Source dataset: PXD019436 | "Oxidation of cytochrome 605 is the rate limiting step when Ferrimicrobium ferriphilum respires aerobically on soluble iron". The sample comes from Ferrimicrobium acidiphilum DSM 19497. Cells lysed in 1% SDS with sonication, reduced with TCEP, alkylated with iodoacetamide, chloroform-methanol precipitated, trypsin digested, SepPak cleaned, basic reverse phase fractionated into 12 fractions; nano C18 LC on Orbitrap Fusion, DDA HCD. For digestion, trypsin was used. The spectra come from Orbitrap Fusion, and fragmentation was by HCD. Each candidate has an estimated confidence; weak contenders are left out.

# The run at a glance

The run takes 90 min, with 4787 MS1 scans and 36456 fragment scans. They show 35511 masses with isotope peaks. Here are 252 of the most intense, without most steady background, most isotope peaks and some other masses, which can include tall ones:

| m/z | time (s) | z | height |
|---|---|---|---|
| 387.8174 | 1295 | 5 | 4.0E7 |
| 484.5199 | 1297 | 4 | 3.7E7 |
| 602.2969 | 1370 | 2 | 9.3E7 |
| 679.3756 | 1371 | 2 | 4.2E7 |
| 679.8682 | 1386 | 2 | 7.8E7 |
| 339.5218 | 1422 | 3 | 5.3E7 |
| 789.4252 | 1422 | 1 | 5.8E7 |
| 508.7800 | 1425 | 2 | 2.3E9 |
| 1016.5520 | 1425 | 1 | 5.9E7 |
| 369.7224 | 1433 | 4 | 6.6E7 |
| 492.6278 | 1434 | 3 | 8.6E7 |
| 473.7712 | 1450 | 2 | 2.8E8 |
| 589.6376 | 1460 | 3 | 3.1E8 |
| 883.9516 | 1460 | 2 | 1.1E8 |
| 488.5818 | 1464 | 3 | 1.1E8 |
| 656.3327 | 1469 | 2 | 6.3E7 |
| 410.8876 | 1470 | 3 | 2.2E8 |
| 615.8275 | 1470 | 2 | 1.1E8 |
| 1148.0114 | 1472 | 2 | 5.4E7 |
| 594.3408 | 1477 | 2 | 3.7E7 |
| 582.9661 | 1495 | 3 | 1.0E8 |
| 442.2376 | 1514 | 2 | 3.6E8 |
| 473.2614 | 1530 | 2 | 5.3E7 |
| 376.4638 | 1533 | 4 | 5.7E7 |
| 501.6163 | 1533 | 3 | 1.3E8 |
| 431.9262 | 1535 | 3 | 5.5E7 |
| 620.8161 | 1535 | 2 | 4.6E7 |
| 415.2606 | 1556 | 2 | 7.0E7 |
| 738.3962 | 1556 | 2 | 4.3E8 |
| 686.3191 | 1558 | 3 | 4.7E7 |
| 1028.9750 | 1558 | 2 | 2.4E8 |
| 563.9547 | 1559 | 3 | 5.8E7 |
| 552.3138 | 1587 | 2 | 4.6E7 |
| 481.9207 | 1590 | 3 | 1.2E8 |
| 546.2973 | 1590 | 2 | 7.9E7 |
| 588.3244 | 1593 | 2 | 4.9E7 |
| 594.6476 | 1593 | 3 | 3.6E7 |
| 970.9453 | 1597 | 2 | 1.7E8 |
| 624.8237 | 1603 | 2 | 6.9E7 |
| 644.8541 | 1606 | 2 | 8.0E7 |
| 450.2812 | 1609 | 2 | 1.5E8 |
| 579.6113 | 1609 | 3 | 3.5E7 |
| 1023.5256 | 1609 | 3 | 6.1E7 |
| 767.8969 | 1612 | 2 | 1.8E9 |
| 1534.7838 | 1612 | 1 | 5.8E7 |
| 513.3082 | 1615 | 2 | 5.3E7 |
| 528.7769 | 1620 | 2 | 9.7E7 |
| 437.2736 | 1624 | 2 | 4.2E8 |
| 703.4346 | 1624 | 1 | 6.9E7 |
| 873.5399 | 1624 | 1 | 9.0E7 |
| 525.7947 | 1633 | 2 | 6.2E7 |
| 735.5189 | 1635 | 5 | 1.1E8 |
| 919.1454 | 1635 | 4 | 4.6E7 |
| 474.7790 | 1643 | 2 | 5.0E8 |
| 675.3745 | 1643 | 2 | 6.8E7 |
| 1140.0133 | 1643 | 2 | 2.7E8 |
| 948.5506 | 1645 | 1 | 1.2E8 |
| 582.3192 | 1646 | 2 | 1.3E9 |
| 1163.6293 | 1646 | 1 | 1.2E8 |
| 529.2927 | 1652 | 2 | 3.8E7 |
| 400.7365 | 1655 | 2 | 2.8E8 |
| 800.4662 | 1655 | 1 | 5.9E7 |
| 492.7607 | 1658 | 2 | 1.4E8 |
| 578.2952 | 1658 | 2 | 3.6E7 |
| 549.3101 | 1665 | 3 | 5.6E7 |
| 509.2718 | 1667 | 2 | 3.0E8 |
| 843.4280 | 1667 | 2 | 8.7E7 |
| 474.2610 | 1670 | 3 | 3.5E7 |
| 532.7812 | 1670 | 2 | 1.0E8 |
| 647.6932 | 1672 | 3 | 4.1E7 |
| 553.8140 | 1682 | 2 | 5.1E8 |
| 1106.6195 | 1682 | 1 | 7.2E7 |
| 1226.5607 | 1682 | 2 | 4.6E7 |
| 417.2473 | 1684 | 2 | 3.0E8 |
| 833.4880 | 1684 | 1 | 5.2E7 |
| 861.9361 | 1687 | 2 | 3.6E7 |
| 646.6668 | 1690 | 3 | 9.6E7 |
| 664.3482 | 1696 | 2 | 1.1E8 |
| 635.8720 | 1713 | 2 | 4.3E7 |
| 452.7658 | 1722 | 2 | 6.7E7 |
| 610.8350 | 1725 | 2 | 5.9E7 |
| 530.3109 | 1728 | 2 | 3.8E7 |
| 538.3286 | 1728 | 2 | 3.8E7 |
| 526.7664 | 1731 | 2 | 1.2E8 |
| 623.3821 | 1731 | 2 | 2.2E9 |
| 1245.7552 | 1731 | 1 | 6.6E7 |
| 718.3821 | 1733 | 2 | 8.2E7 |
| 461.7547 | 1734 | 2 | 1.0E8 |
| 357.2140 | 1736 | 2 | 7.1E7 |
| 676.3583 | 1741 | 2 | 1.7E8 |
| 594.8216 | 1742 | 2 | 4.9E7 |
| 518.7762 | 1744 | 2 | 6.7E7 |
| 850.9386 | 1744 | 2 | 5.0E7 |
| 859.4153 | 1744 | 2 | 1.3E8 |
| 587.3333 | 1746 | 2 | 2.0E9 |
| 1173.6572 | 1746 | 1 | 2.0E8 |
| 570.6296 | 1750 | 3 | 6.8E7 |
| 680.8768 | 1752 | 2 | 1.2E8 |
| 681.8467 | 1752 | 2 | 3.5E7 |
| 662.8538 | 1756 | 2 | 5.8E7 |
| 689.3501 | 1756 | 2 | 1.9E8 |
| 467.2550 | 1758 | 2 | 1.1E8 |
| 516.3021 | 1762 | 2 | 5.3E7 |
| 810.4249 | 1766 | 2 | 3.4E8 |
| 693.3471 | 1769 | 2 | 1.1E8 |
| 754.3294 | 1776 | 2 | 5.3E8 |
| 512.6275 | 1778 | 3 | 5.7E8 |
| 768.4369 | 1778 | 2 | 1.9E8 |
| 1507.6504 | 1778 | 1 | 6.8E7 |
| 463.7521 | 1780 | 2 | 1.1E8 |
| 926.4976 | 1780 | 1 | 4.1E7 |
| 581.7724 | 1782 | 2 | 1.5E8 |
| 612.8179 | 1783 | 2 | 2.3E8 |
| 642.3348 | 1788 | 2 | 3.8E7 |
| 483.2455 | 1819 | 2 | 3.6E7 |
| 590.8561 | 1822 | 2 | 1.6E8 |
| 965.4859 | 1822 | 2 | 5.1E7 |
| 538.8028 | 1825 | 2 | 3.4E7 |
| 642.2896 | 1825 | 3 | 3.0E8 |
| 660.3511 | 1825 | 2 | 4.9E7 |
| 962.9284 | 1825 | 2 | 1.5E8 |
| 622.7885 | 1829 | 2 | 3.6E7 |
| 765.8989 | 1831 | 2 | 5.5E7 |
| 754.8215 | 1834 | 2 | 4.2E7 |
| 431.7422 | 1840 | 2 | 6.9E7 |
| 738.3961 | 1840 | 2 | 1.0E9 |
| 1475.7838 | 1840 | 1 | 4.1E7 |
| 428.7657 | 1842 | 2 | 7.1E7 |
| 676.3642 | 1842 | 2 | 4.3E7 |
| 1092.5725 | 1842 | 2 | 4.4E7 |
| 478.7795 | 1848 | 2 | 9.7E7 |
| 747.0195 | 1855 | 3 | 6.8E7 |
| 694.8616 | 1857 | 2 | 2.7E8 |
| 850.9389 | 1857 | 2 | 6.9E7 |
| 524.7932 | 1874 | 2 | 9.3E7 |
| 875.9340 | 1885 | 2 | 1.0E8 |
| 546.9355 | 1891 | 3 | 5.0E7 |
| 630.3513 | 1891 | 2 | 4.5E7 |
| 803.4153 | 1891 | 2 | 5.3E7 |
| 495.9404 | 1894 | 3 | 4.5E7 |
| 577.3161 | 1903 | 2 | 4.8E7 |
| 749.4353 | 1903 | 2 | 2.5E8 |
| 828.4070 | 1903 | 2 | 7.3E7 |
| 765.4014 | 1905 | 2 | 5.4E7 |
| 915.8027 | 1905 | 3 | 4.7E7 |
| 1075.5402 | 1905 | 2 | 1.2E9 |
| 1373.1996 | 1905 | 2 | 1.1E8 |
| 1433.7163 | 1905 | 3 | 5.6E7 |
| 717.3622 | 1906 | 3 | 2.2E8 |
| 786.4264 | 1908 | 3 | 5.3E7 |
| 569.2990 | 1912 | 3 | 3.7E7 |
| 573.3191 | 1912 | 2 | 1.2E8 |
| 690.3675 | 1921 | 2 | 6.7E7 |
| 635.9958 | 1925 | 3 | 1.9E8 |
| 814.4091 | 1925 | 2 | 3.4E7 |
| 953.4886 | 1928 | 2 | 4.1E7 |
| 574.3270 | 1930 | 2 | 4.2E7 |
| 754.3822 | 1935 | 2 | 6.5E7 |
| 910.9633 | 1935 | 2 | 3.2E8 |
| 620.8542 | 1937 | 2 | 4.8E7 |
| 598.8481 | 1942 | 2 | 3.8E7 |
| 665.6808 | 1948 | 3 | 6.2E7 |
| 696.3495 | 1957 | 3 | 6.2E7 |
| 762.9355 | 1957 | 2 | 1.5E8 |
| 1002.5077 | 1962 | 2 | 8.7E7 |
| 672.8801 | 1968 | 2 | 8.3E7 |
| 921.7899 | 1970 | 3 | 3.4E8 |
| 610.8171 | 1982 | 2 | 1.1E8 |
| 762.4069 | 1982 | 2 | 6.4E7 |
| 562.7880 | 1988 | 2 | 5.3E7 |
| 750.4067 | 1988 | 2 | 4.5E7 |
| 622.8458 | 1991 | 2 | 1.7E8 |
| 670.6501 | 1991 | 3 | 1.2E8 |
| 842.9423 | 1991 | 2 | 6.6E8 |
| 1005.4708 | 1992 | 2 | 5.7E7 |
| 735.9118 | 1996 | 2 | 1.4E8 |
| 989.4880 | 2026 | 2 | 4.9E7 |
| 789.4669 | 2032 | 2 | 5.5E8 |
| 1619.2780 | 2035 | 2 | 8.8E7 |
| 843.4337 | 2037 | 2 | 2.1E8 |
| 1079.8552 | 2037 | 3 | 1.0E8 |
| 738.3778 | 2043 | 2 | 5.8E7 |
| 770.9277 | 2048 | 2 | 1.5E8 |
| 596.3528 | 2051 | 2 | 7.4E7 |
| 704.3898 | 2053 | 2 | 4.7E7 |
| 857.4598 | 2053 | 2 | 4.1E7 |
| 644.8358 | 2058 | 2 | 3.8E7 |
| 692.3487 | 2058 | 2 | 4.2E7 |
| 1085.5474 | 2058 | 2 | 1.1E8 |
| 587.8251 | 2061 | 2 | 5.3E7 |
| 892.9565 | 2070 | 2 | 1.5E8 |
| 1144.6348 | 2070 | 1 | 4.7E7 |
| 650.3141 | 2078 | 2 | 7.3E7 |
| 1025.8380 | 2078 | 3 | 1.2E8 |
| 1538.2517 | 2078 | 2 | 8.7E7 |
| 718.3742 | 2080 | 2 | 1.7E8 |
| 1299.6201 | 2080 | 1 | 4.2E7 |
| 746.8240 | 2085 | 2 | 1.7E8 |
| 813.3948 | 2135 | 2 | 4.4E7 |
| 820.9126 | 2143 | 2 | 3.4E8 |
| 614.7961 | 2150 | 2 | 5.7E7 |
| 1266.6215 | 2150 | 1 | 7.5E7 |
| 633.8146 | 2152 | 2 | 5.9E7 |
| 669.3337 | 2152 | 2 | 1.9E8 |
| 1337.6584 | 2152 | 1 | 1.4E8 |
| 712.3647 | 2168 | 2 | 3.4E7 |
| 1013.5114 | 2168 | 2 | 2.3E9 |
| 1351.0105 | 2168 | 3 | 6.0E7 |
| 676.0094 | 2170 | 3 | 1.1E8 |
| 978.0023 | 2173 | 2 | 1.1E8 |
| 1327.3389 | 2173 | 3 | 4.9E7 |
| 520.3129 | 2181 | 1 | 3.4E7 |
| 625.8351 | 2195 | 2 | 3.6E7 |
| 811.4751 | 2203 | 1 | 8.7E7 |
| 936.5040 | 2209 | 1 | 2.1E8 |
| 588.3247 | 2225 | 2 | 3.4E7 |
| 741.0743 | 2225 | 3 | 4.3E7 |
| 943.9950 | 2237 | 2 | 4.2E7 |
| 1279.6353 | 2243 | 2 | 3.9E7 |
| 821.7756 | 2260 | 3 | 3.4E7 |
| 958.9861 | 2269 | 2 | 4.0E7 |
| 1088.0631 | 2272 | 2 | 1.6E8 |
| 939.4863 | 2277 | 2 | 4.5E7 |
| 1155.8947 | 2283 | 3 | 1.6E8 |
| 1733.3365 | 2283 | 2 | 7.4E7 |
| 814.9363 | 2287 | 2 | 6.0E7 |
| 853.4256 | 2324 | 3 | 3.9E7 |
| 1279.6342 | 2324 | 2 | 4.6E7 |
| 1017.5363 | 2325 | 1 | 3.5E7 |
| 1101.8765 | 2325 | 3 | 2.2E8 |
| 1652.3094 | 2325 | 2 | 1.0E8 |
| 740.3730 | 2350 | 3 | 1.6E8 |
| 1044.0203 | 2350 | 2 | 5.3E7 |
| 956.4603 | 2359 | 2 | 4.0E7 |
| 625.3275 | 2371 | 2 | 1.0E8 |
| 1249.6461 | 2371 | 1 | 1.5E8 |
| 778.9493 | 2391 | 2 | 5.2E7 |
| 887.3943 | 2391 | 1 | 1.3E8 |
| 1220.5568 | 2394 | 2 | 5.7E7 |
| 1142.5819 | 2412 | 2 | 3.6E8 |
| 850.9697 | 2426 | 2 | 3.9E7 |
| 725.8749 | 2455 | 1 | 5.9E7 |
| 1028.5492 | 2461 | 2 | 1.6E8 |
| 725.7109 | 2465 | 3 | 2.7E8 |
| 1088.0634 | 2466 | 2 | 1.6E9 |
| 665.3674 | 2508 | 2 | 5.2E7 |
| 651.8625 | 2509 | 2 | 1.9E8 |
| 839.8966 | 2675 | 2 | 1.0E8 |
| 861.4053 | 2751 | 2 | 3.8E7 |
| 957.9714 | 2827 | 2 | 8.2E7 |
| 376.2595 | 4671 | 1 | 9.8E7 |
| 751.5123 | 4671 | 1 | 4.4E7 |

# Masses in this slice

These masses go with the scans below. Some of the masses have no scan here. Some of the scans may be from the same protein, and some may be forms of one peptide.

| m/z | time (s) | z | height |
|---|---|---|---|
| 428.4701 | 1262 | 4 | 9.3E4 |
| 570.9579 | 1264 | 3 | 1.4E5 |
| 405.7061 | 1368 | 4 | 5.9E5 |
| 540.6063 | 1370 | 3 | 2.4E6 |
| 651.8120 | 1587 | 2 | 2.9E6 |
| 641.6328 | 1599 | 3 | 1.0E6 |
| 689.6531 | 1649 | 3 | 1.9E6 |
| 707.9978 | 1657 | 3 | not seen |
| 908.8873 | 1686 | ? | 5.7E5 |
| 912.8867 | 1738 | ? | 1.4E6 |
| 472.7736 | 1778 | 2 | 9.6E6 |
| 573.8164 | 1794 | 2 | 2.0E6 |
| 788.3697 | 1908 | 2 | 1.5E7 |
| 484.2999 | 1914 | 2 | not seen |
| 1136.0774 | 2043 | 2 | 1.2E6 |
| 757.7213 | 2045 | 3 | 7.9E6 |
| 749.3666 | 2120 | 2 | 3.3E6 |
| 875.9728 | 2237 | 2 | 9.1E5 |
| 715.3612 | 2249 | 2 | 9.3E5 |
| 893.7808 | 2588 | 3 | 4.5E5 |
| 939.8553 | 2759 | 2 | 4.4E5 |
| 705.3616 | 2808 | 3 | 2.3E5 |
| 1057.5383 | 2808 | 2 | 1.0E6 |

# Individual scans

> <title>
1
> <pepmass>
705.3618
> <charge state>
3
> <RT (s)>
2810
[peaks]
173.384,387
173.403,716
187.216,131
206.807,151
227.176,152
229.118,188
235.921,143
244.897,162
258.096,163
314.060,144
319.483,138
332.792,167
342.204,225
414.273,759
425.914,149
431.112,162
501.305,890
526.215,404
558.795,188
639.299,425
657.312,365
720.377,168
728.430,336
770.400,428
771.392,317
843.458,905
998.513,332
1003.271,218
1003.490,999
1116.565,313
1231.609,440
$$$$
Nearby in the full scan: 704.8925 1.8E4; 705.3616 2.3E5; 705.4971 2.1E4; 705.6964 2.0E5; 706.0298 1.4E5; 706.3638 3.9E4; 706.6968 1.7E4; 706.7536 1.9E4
First choice: EADLDLLLDLC[Carbamidomethyl]DNISPGIK
Estimated confidence: very high
Peaks accounted for: y4 (414.273), y5 (501.305), y7 (728.430), y8 (843.458), y9 (1003.490), y10 (1116.565), y10^2+ (558.795), y11 (1231.609), b6 (657.312), b7 (770.400), b9 (998.513), y13-H2O^2+ (720.377), b5-H2O (526.215), b6-H2O (639.299), internal-LL (227.176), internal-DL (229.118), internal-LDL (342.204)

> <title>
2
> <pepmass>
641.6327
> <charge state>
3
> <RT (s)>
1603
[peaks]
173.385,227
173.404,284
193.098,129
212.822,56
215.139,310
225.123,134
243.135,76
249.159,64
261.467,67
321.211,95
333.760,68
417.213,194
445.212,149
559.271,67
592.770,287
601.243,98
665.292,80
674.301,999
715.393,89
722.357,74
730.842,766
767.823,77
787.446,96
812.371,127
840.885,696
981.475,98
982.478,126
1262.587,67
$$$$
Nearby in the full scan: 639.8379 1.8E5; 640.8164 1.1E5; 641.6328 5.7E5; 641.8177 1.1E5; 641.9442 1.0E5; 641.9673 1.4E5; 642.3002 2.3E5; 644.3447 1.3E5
First choice: ELGYLYC[Carbamidomethyl]GDHGAGHFVK
Estimated confidence: high
Peaks accounted for: y7 (715.393), y11^2+ (592.770), y12^2+ (674.301), y13^2+ (730.842), y14^2+ (812.371), y15^2+ (840.885), b2 (243.135), y12-H2O^2+ (665.292), b2-H2O (225.123), b4-H2O (445.212), a2 (215.139)

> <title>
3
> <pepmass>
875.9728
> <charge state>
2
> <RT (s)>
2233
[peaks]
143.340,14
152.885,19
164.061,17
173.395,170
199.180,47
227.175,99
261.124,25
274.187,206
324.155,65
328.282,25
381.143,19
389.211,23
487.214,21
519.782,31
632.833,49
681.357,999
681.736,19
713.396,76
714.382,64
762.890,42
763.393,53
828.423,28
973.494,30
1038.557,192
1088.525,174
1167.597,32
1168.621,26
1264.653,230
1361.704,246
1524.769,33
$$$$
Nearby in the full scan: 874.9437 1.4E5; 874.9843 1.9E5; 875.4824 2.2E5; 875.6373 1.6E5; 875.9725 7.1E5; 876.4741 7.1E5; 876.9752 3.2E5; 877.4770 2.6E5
First choice: ILYPPEPLNPIN[Deamidated]DVR
Estimated confidence: high
Peaks accounted for: y2 (274.187), y3 (389.211), y6 (714.382), y7 (828.423), y9 (1038.557), y9^2+ (519.782), y10 (1167.597), y11 (1264.653), y11^2+ (632.833), y12 (1361.704), y12^2+ (681.357), y13 (1524.769), y13^2+ (762.890), b2 (227.175), y4-NH3 (487.214), a2 (199.180), internal-YP (261.124), internal-PPE (324.155), y13^2+ M+1 (763.393)

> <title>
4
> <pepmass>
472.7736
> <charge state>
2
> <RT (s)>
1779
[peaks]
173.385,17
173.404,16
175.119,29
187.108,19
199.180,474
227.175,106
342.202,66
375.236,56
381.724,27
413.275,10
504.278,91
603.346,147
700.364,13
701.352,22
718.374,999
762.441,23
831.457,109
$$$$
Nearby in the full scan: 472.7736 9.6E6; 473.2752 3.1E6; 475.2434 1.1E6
First choice: LIDVQ[Deamidated]SLR
Estimated confidence: very high
Peaks accounted for: y1 (175.119), y3 (375.236), y4 (504.278), y5 (603.346), y6 (718.374), y7 (831.457), b2 (227.175), b3 (342.202), y6-H2O (700.364), y6-NH3 (701.352), a2 (199.180)

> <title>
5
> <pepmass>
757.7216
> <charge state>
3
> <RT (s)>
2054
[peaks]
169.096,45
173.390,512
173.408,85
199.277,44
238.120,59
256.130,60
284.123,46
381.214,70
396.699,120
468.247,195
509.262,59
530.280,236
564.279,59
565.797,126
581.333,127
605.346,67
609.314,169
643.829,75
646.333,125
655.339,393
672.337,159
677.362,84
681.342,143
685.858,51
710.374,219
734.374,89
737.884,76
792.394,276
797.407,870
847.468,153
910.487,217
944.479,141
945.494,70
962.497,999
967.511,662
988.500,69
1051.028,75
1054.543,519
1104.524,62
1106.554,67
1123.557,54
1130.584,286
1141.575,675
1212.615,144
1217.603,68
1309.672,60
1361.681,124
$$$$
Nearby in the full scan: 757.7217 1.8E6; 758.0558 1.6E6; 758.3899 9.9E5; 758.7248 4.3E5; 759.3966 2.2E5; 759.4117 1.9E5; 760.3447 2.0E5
First choice: GLPSHIELDPASSGLSEISYAK
Estimated confidence: very high
Peaks accounted for: y3 (381.214), y4 (468.247), y5 (581.333), y6 (710.374), y7 (797.407), y8 (910.487), y9 (967.511), y10 (1054.543), y11 (1141.575), y12 (1212.615), y13 (1309.672), y13^2+ (655.339), y20^2+ (1051.028), b6 (605.346), b8 (847.468), b9 (962.497), b10^2+ (530.280), b11 (1130.584), b11^2+ (565.797), b12^2+ (609.314), b14 (1361.681), b14^2+ (681.342), b15^2+ (737.884), y11-H2O (1123.557), y13-H2O^2+ (646.333), b9-H2O (944.479), b13-H2O^2+ (643.829), b14-H2O^2+ (672.337), internal-PA (169.096), internal-PAS-H2O (238.120), internal-PAS (256.130), internal-DPA (284.123), internal-PSHIE (564.279), internal-PSHIEL (677.362)

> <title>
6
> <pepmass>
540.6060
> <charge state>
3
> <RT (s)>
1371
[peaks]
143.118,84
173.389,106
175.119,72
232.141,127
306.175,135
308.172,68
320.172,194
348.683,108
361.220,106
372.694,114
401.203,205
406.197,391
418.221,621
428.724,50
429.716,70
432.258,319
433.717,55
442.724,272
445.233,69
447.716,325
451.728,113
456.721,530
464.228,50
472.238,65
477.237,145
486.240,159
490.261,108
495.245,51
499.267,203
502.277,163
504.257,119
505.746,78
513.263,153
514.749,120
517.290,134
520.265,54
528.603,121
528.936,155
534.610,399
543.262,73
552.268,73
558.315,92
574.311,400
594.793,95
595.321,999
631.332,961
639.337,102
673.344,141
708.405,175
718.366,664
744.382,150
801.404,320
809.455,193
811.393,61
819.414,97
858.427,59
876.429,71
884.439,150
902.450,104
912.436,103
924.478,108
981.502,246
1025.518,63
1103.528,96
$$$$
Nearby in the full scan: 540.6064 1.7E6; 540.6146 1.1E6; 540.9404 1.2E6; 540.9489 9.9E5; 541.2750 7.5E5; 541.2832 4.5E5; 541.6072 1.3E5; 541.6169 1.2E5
First choice: GIHHLDAGTSGGVWGR
Estimated confidence: very high
Peaks accounted for: y1 (175.119), y2 (232.141), y3 (418.221), y4 (517.290), y5 (574.311), y6 (631.332), y7 (718.366), y8 (819.414), y9 (876.429), b3 (308.172), b4 (445.233), b5 (558.315), b6 (673.344), b7 (744.382), b7^2+ (372.694), b8 (801.404), b8^2+ (401.203), b9 (902.450), b9^2+ (451.728), b10^2+ (495.245), b12 (1103.528), b12^2+ (552.268), y9-H2O (858.427), y9-H2O^2+ (429.716), b9-H2O (884.439), b9-H2O^2+ (442.724), b10-H2O^2+ (486.240), b11-H2O^2+ (514.749), b12-H2O^2+ (543.262), a2 (143.118), p-H2O^3+ (534.610)
Likely co-fragmented peptide: RPTFHGDTIYAVSR (3+), giving y3 (361.220), y4 (432.258), b4 (502.277), y5 (595.321), b5 (639.337), y6 (708.405), y7 (809.455), b8 (912.436), y8 (924.478), y9 (981.502), b9 (1025.518)

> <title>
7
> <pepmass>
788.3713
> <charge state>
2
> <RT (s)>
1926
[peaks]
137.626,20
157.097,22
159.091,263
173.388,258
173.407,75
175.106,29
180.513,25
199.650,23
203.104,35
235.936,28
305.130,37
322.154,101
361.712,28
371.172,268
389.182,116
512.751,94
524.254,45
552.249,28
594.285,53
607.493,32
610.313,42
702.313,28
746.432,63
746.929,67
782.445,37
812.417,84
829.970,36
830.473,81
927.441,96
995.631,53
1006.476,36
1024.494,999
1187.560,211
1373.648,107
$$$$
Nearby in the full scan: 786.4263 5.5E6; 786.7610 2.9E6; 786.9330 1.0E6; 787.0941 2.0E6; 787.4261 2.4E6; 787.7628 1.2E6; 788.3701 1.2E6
First choice: TTWYPDTTSFASAK
Estimated confidence: high
Peaks accounted for: y6 (610.313), y8 (812.417), y9 (927.441), y10 (1024.494), y10^2+ (512.751), y11 (1187.560), y11^2+ (594.285), y12 (1373.648), b2 (203.104), b3 (389.182), b4 (552.249), y10-H2O (1006.476), b3-H2O (371.172), a2 (175.106), a4 (524.254), W immonium (159.091)

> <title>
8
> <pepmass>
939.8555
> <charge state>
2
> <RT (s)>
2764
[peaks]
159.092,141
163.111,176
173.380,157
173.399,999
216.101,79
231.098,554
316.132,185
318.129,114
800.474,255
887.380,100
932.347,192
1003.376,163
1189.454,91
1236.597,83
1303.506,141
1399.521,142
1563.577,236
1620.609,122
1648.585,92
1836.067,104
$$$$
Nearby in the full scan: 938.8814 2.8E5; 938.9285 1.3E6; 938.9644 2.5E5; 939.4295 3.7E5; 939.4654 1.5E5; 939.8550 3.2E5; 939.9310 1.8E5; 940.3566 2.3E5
First choice: unassigned

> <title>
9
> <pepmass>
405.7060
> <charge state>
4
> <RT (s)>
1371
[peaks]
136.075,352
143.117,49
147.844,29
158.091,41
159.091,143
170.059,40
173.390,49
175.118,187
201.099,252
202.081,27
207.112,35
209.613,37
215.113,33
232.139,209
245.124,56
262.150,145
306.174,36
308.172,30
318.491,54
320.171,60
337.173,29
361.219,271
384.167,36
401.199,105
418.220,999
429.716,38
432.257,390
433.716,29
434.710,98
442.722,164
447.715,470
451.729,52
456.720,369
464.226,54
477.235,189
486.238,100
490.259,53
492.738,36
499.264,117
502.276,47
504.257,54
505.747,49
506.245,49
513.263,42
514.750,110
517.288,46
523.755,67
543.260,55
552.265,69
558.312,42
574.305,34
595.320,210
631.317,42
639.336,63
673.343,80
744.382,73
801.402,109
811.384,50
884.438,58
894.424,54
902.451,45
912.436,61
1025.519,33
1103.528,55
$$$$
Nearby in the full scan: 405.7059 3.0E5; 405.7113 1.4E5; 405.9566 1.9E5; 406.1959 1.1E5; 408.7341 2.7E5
Same neutral mass as scan 6, in a different charge state and at about the same time. Recurring here: that scan's b9^2+, b12, b12^2+, y1, y2, y3, y4 and y5.
First choice: GIHHLDAGTSGGVWGR
Estimated confidence: very high
Peaks accounted for: y1 (175.118), y2 (232.139), y3 (418.220), y3^2+ (209.613), y4 (517.288), y5 (574.305), b3 (308.172), b5 (558.312), b6 (673.343), b6^2+ (337.173), b7 (744.382), b8 (801.402), b8^2+ (401.199), b9 (902.451), b9^2+ (451.729), b11^2+ (523.755), b12 (1103.528), b12^2+ (552.265), y1-NH3 (158.091), y2-NH3 (215.113), y3-NH3^2+ (201.099), y9-H2O^2+ (429.716), b9-H2O (884.438), b9-H2O^2+ (442.722), b10-H2O^2+ (486.238), b11-H2O^2+ (514.750), b12-H2O^2+ (543.260), a2 (143.117), internal-SGG (202.081), W immonium (159.091)
Likely co-fragmented peptide: RPTFHGDTIYAVSR (4+), giving y2 (262.150), y3 (361.219), y4 (432.257), b4 (502.276), y5 (595.320), b5 (639.336), b7 (811.384), b8 (912.436), b9 (1025.519)

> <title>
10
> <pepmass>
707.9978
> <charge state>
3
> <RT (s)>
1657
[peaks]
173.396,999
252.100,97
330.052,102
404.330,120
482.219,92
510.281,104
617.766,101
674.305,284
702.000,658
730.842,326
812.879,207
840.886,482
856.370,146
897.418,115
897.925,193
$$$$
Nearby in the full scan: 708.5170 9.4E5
Against scan 2, this peptide measures about 199.10 Da heavier. Recurring here: that scan's y12^2+, y13^2+ and y15^2+.
First choice: QAELGYLYC[Carbamidomethyl]GDHGAGHFVK
Estimated confidence: low
Peaks accounted for: y12^2+ (674.305), y13^2+ (730.842), y15^2+ (840.886), y16^2+ (897.418), b5-NH3 (482.219), b16-H2O^2+ (856.370), p-H2O^3+ (702.000), y16^2+ M+1 (897.925)

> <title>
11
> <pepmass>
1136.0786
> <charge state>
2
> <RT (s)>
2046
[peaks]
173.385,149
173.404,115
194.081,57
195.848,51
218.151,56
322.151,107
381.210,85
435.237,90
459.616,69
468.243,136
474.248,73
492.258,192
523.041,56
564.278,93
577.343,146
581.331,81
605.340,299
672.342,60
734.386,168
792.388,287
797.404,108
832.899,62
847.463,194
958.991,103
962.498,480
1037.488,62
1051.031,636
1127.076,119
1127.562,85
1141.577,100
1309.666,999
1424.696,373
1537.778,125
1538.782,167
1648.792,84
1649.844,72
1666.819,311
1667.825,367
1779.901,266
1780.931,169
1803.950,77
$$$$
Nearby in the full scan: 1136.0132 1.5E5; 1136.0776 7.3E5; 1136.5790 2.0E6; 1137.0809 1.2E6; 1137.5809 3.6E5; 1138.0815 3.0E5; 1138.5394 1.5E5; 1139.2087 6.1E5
The same neutral mass as scan 5, in a different charge state and at about the same time. The peaks in common include scan 5's b9, y3, y4, y5, y7, y11, y13 and y20^2+.
First choice: GLPSHIELDPASSGLSEISYAK
Estimated confidence: very high
Peaks accounted for: y2 (218.151), y3 (381.210), y4 (468.243), y5 (581.331), y7 (797.404), y11 (1141.577), y13 (1309.666), y14 (1424.696), y15 (1537.778), y16 (1666.819), y17 (1779.901), y18^2+ (958.991), y20^2+ (1051.031), b5 (492.258), b6 (605.340), b7 (734.386), b8 (847.463), b9 (962.498), y16-H2O (1648.792), b5-H2O (474.248), b14-H2O^2+ (672.342), a6 (577.343), p-H2O^2+ (1127.076), p-NH3^2+ (1127.562), internal-PSH (322.151), internal-LPSH (435.237), internal-PSHIE (564.278), y15 M+1 (1538.782), y16 M+1 (1667.825)

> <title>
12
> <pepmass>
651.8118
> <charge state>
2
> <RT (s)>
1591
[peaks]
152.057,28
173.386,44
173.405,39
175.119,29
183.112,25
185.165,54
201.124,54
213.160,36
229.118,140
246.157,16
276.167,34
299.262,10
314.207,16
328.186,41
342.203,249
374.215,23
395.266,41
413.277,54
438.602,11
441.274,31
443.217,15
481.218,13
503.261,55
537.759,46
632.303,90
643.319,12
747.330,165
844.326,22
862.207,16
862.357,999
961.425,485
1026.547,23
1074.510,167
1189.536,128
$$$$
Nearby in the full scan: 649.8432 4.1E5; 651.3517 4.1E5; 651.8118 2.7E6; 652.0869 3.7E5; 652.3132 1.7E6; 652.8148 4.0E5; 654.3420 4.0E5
First choice: LDLVDDEEQAR
Estimated confidence: very high
Peaks accounted for: y1 (175.119), y2 (246.157), y3 (374.215), y4 (503.261), y5 (632.303), y6 (747.330), y7 (862.357), y8 (961.425), y8^2+ (481.218), y9 (1074.510), y9^2+ (537.759), y10 (1189.536), b2 (229.118), b3 (342.203), b4 (441.274), a2 (201.124), a3 (314.207), a4 (413.277), internal-LV-CO (185.165), internal-LV (213.160), internal-DLV (328.186), internal-DLVD (443.217)

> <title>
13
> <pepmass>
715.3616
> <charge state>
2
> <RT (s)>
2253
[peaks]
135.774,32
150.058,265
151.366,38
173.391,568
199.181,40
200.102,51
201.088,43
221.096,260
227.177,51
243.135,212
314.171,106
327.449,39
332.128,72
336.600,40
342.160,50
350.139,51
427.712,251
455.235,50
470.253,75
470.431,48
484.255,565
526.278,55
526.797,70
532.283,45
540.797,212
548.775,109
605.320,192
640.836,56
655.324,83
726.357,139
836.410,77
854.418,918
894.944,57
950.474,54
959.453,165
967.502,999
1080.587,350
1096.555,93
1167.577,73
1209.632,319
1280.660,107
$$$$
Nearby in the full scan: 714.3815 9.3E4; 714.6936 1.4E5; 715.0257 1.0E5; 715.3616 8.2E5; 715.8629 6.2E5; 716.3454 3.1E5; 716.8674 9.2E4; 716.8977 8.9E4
First choice: IGHFAEAQILEAM
Estimated confidence: very high
Peaks accounted for: y1 (150.058), y2 (221.096), y3 (350.139), b5 (526.278), b6 (655.324), b7 (726.357), b8 (854.418), b8^2+ (427.712), b9 (967.502), b9^2+ (484.255), b10 (1080.587), b10^2+ (540.797), b11 (1209.632), b11^2+ (605.320), b12 (1280.660), b12^2+ (640.836), y3-H2O (332.128), b8-H2O (836.410), b9-NH3 (950.474), b10-NH3^2+ (532.283), internal-IL-CO (199.181), internal-AQ (200.102), internal-AE (201.088), internal-IL (227.177), internal-LE (243.135), internal-LEA (314.171)

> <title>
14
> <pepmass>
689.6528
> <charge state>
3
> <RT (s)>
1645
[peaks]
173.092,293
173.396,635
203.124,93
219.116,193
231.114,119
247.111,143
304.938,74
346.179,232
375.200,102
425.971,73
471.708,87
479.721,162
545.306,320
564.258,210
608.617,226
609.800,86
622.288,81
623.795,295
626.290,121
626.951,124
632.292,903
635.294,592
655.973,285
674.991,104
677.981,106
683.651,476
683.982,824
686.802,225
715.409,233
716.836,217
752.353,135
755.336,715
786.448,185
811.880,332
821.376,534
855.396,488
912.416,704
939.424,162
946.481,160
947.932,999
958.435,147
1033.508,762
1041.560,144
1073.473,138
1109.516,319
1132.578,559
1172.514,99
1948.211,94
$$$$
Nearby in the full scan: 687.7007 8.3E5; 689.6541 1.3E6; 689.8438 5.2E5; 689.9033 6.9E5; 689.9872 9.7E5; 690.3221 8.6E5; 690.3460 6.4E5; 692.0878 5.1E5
First choice: TAANSLHEAVDHWAC[Carbamidomethyl]GTAR
Estimated confidence: very high
Peaks accounted for: y5 (564.258), y6 (635.294), y7 (821.376), y8 (958.435), y8^2+ (479.721), y9 (1073.473), y10 (1172.514), y11^2+ (622.288), y12^2+ (686.802), y13^2+ (755.336), y14^2+ (811.880), y15^2+ (855.396), y16^2+ (912.416), y16^3+ (608.617), y17^2+ (947.932), y17^3+ (632.292), y18^3+ (655.973), b2 (173.092), b11 (1109.516), b12^2+ (623.795), b13^2+ (716.836), b14^2+ (752.353), y17-NH3^2+ (939.424), p-H2O^3+ (683.651), p-NH3^3+ (683.982)

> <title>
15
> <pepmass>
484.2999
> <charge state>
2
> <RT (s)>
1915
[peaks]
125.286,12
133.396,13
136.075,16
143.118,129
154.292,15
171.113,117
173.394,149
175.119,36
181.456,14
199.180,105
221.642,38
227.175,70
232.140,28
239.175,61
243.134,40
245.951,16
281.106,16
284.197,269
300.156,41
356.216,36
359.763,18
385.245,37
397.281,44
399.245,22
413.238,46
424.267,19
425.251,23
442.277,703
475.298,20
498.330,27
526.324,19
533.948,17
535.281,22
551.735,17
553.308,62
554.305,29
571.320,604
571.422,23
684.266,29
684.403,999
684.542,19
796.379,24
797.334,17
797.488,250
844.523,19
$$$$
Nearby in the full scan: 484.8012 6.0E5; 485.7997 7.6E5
First choice: GLILEPIGR
Estimated confidence: very high
Peaks accounted for: y1 (175.119), y2 (232.140), y4 (442.277), y4^2+ (221.642), y5 (571.320), y6 (684.403), y7 (797.488), y7^2+ (399.245), b2 (171.113), b3 (284.197), b4 (397.281), b5 (526.324), y4-H2O (424.267), y4-NH3 (425.251), y5-H2O (553.308), a2 (143.118), a5 (498.330), p-H2O^2+ (475.298), internal-LI-CO (199.180), internal-LI (227.175), internal-LE (243.134), internal-ILE (356.216)

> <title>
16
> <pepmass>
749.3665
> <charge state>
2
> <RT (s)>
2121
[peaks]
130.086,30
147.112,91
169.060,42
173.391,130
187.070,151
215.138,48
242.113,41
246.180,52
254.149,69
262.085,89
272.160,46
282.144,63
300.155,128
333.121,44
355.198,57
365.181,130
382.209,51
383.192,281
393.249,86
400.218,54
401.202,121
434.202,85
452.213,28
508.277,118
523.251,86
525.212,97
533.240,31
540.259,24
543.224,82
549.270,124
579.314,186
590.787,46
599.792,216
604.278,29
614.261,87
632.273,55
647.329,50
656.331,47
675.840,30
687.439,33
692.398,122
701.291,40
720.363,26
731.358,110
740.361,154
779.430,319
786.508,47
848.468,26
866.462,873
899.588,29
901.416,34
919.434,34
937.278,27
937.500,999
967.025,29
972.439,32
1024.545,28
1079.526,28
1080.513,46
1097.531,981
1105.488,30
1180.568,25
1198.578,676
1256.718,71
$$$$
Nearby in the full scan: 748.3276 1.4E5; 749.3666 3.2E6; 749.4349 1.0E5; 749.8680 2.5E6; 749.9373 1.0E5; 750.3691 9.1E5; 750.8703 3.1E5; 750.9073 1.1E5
First choice: EGLTC[Carbamidomethyl]ASSLADFVK
Estimated confidence: very high
Peaks accounted for: y1 (147.112), y2 (246.180), y3 (393.249), y4 (508.277), y5 (579.314), y6 (692.398), y7 (779.430), y8 (866.462), y9 (937.500), y10 (1097.531), y10^2+ (549.270), y11 (1198.578), y11^2+ (599.792), y12^2+ (656.331), b2 (187.070), b3 (300.155), b4 (401.202), b6 (632.273), b11 (1105.488), y1-NH3 (130.086), y10-H2O (1079.526), y10-NH3 (1080.513), y10-H2O^2+ (540.259), y11-H2O (1180.568), y11-H2O^2+ (590.787), y12-H2O^2+ (647.329), y13-H2O^2+ (675.840), b2-H2O (169.060), b3-H2O (282.144), b4-H2O (383.192), b5-H2O (543.224), b6-H2O (614.261), b7-H2O (701.291), b9-H2O (901.416), b10-H2O (972.439), a3 (272.160), a6 (604.278), p-H2O^2+ (740.361), internal-LT (215.138), internal-TC[Carbamidomethyl] (262.085), internal-TC[Carbamidomethyl]A (333.121)

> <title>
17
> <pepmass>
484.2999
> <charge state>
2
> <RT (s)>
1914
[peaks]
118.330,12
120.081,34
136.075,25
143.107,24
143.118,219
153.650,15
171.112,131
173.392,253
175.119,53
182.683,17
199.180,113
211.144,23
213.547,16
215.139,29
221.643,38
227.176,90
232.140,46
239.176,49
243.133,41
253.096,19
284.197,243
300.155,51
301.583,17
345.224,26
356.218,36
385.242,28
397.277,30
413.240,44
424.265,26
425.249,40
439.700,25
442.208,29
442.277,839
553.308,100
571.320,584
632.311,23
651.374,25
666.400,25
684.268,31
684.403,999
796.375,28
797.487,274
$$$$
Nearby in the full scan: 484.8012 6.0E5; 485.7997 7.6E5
The same precursor as scan 15 and at about the same time. Recurring here: scan 15's b4, y1, y2, y4, y4^2+, y5, y6 and y7.
First choice: GLILEPIGR
Estimated confidence: very high
Peaks accounted for: y1 (175.119), y2 (232.140), y3 (345.224), y4 (442.277), y4^2+ (221.643), y5 (571.320), y6 (684.403), y7 (797.487), b2 (171.112), b3 (284.197), b4 (397.277), y4-H2O (424.265), y4-NH3 (425.249), y5-H2O (553.308), a2 (143.118), internal-LI-CO (199.180), internal-PI (211.144), internal-LE-CO (215.139), internal-LI (227.176), internal-LE (243.133), internal-ILE (356.218)

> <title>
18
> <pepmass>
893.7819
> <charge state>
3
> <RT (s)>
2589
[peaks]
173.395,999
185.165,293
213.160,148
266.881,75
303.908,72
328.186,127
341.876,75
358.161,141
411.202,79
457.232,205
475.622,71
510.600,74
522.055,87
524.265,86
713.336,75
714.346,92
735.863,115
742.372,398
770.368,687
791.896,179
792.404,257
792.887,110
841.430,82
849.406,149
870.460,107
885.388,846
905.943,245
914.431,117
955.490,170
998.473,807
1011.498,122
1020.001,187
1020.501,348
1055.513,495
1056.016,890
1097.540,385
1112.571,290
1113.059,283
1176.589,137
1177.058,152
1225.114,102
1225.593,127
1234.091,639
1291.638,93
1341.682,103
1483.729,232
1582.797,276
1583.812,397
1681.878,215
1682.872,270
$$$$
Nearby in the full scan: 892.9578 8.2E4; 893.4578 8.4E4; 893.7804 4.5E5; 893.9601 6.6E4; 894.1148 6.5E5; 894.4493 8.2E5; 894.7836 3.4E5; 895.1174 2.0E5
First choice: VLDELAEVLDRDDVVIDGGNGFYR
Estimated confidence: very high
Peaks accounted for: y6 (713.336), y7 (770.368), y8 (885.388), y9 (998.473), y10 (1097.540), y15^2+ (849.406), y16^2+ (905.943), y18^2+ (1020.001), y19^2+ (1055.513), y21^2+ (1176.589), y22^2+ (1234.091), b2 (213.160), b3 (328.186), b4 (457.232), b13 (1483.729), b13^2+ (742.372), b14 (1582.797), b14^2+ (791.896), b15 (1681.878), b15^2+ (841.430), b17^2+ (955.490), y4-H2O (524.265), y18-NH3^2+ (1011.498), y22-NH3^2+ (1225.593), a2 (185.165), internal-LDE (358.161), b14^2+ M+1 (792.404), y18^2+ M+1 (1020.501), y19^2+ M+1 (1056.016), b14 M+1 (1583.812), b15 M+1 (1682.872)

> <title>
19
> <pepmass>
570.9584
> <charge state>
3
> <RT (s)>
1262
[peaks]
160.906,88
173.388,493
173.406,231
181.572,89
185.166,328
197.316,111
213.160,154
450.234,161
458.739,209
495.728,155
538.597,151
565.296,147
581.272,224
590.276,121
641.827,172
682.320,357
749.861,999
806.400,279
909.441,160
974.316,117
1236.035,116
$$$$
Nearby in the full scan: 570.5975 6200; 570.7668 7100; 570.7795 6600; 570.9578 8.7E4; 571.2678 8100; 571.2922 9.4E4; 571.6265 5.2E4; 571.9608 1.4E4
First choice: VLSEHHVNITMSSTR
Estimated confidence: very high
Peaks accounted for: y4 (450.234), y5 (581.272), y6 (682.320), y8 (909.441), y11^2+ (641.827), y13^2+ (749.861), y14^2+ (806.400), b2 (213.160), b8^2+ (458.739), a2 (185.166)

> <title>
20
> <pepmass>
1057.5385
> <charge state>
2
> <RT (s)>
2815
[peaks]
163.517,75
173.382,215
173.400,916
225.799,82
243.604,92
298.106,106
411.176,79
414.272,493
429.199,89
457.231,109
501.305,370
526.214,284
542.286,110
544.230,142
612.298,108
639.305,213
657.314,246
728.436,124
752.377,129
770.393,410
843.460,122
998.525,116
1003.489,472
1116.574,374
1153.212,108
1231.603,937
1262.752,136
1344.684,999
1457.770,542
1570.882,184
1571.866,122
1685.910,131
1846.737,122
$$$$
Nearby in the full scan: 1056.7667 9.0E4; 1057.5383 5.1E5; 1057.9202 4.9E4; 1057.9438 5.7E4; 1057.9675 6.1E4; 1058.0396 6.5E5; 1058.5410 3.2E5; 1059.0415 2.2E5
The same neutral mass as scan 1, at another charge and at about the same time. Shared peaks include scan 1's b7, y4, y5, y7, y8, y9, y10 and y11.
First choice: EADLDLLLDLC[Carbamidomethyl]DNISPGIK
Estimated confidence: very high
Peaks accounted for: y4 (414.272), y5 (501.305), y7 (728.436), y8 (843.460), y9 (1003.489), y10 (1116.574), y11 (1231.603), y12 (1344.684), y13 (1457.770), b4 (429.199), b5 (544.230), b6 (657.314), b7 (770.393), b3-H2O (298.106), b5-H2O (526.214), b6-H2O (639.305), b7-H2O (752.377), internal-DLDL (457.231)

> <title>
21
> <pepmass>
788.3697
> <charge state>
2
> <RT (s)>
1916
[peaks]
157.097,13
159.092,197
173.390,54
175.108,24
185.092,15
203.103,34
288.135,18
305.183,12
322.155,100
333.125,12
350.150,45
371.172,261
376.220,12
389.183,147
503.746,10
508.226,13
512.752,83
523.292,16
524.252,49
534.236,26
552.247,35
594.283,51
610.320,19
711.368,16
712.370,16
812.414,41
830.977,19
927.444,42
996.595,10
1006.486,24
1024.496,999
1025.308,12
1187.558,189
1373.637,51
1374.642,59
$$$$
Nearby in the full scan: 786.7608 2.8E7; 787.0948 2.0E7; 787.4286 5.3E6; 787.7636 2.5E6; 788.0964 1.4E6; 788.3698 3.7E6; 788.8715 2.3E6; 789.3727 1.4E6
Same precursor as scan 7 and at about the same time. The peaks in common include scan 7's y6, y8, y9, y10, y10^2+, y11, y11^2+ and y12.
First choice: TTWYPDTTSFASAK
Estimated confidence: very high
Peaks accounted for: y3 (305.183), y4 (376.220), y5 (523.292), y6 (610.320), y7 (711.368), y8 (812.414), y9 (927.444), y10 (1024.496), y10^2+ (512.752), y11 (1187.558), y11^2+ (594.283), y12 (1373.637), b2 (203.103), b3 (389.183), b4 (552.247), y10-H2O (1006.486), y10-H2O^2+ (503.746), b2-H2O (185.092), b3-H2O (371.172), b4-H2O (534.236), a2 (175.108), a4 (524.252), internal-TW (288.135), internal-WY-CO (322.155), internal-WY (350.150), W immonium (159.092), y12 M+1 (1374.642)

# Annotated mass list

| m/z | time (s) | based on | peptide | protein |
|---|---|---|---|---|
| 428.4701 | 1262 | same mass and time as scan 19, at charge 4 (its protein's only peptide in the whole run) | VLSEHHVNITMSSTR | relA (rests on one peptide) |
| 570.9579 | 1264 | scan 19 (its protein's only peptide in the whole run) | VLSEHHVNITMSSTR | relA (rests on one peptide) |
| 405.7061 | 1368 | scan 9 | GIHHLDAGTSGGVWGR | gndA |
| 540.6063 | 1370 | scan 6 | GIHHLDAGTSGGVWGR | gndA |
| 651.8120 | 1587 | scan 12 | LDLVDDEEQAR | obg |
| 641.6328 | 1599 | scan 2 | ELGYLYC[Carbamidomethyl]GDHGAGHFVK | gndA |
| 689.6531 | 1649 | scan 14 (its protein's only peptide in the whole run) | TAANSLHEAVDHWAC[Carbamidomethyl]GTAR | csd2 (rests on one peptide) |
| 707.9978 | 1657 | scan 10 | QAELGYLYC[Carbamidomethyl]GDHGAGHFVK (uncertain) | gndA, if the peptide is right |
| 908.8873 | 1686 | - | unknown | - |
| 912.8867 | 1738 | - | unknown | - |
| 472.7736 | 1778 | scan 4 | LIDVQ[Deamidated]SLR | Cna protein B-type domain protein (A0A0D8FQT9) |
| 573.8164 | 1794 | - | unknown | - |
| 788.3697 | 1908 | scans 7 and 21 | TTWYPDTTSFASAK | Cna protein B-type domain protein (A0A0D8FQT9) |
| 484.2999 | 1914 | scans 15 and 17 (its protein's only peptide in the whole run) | GLILEPIGR | Uncharacterized protein (A0A0D8FYR8) (rests on one peptide) |
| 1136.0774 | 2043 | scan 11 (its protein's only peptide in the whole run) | GLPSHIELDPASSGLSEISYAK | mazF9 (rests on one peptide) |
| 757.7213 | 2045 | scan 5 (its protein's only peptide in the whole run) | GLPSHIELDPASSGLSEISYAK | mazF9 (rests on one peptide) |
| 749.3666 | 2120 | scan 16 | EGLTC[Carbamidomethyl]ASSLADFVK | gndA |
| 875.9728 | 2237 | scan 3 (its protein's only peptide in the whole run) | ILYPPEPLNPIN[Deamidated]DVR | LarA-like N-terminal domain-containing protein (A0A0D8FUL5) (rests on one peptide) |
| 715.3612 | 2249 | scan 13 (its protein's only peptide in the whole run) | IGHFAEAQILEAM | pdxS (rests on one peptide) |
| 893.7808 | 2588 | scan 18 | VLDELAEVLDRDDVVIDGGNGFYR | gndA |
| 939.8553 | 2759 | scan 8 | unknown | - |
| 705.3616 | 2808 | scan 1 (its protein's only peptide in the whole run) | EADLDLLLDLC[Carbamidomethyl]DNISPGIK | nqo1 (rests on one peptide) |
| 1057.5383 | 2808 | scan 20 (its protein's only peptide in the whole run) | EADLDLLLDLC[Carbamidomethyl]DNISPGIK | nqo1 (rests on one peptide) |

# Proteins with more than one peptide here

- Scans 2, 6, 9, 16 and 18: 4 peptides of 6-phosphogluconate dehydrogenase, NADP(+)-dependent, decarboxylating (gndA, A0A0D8FRN7). These scans cover residues 42-55, 75-98, 111-126 and 171-187 of its 337 residues. Scan 10 may belong here too.
- Scans 4, 7 and 21: 2 peptides of Cna protein B-type domain protein (FEAC_27460, A0A0D8FQT9). These scans cover residues 352-373 of its 655 residues.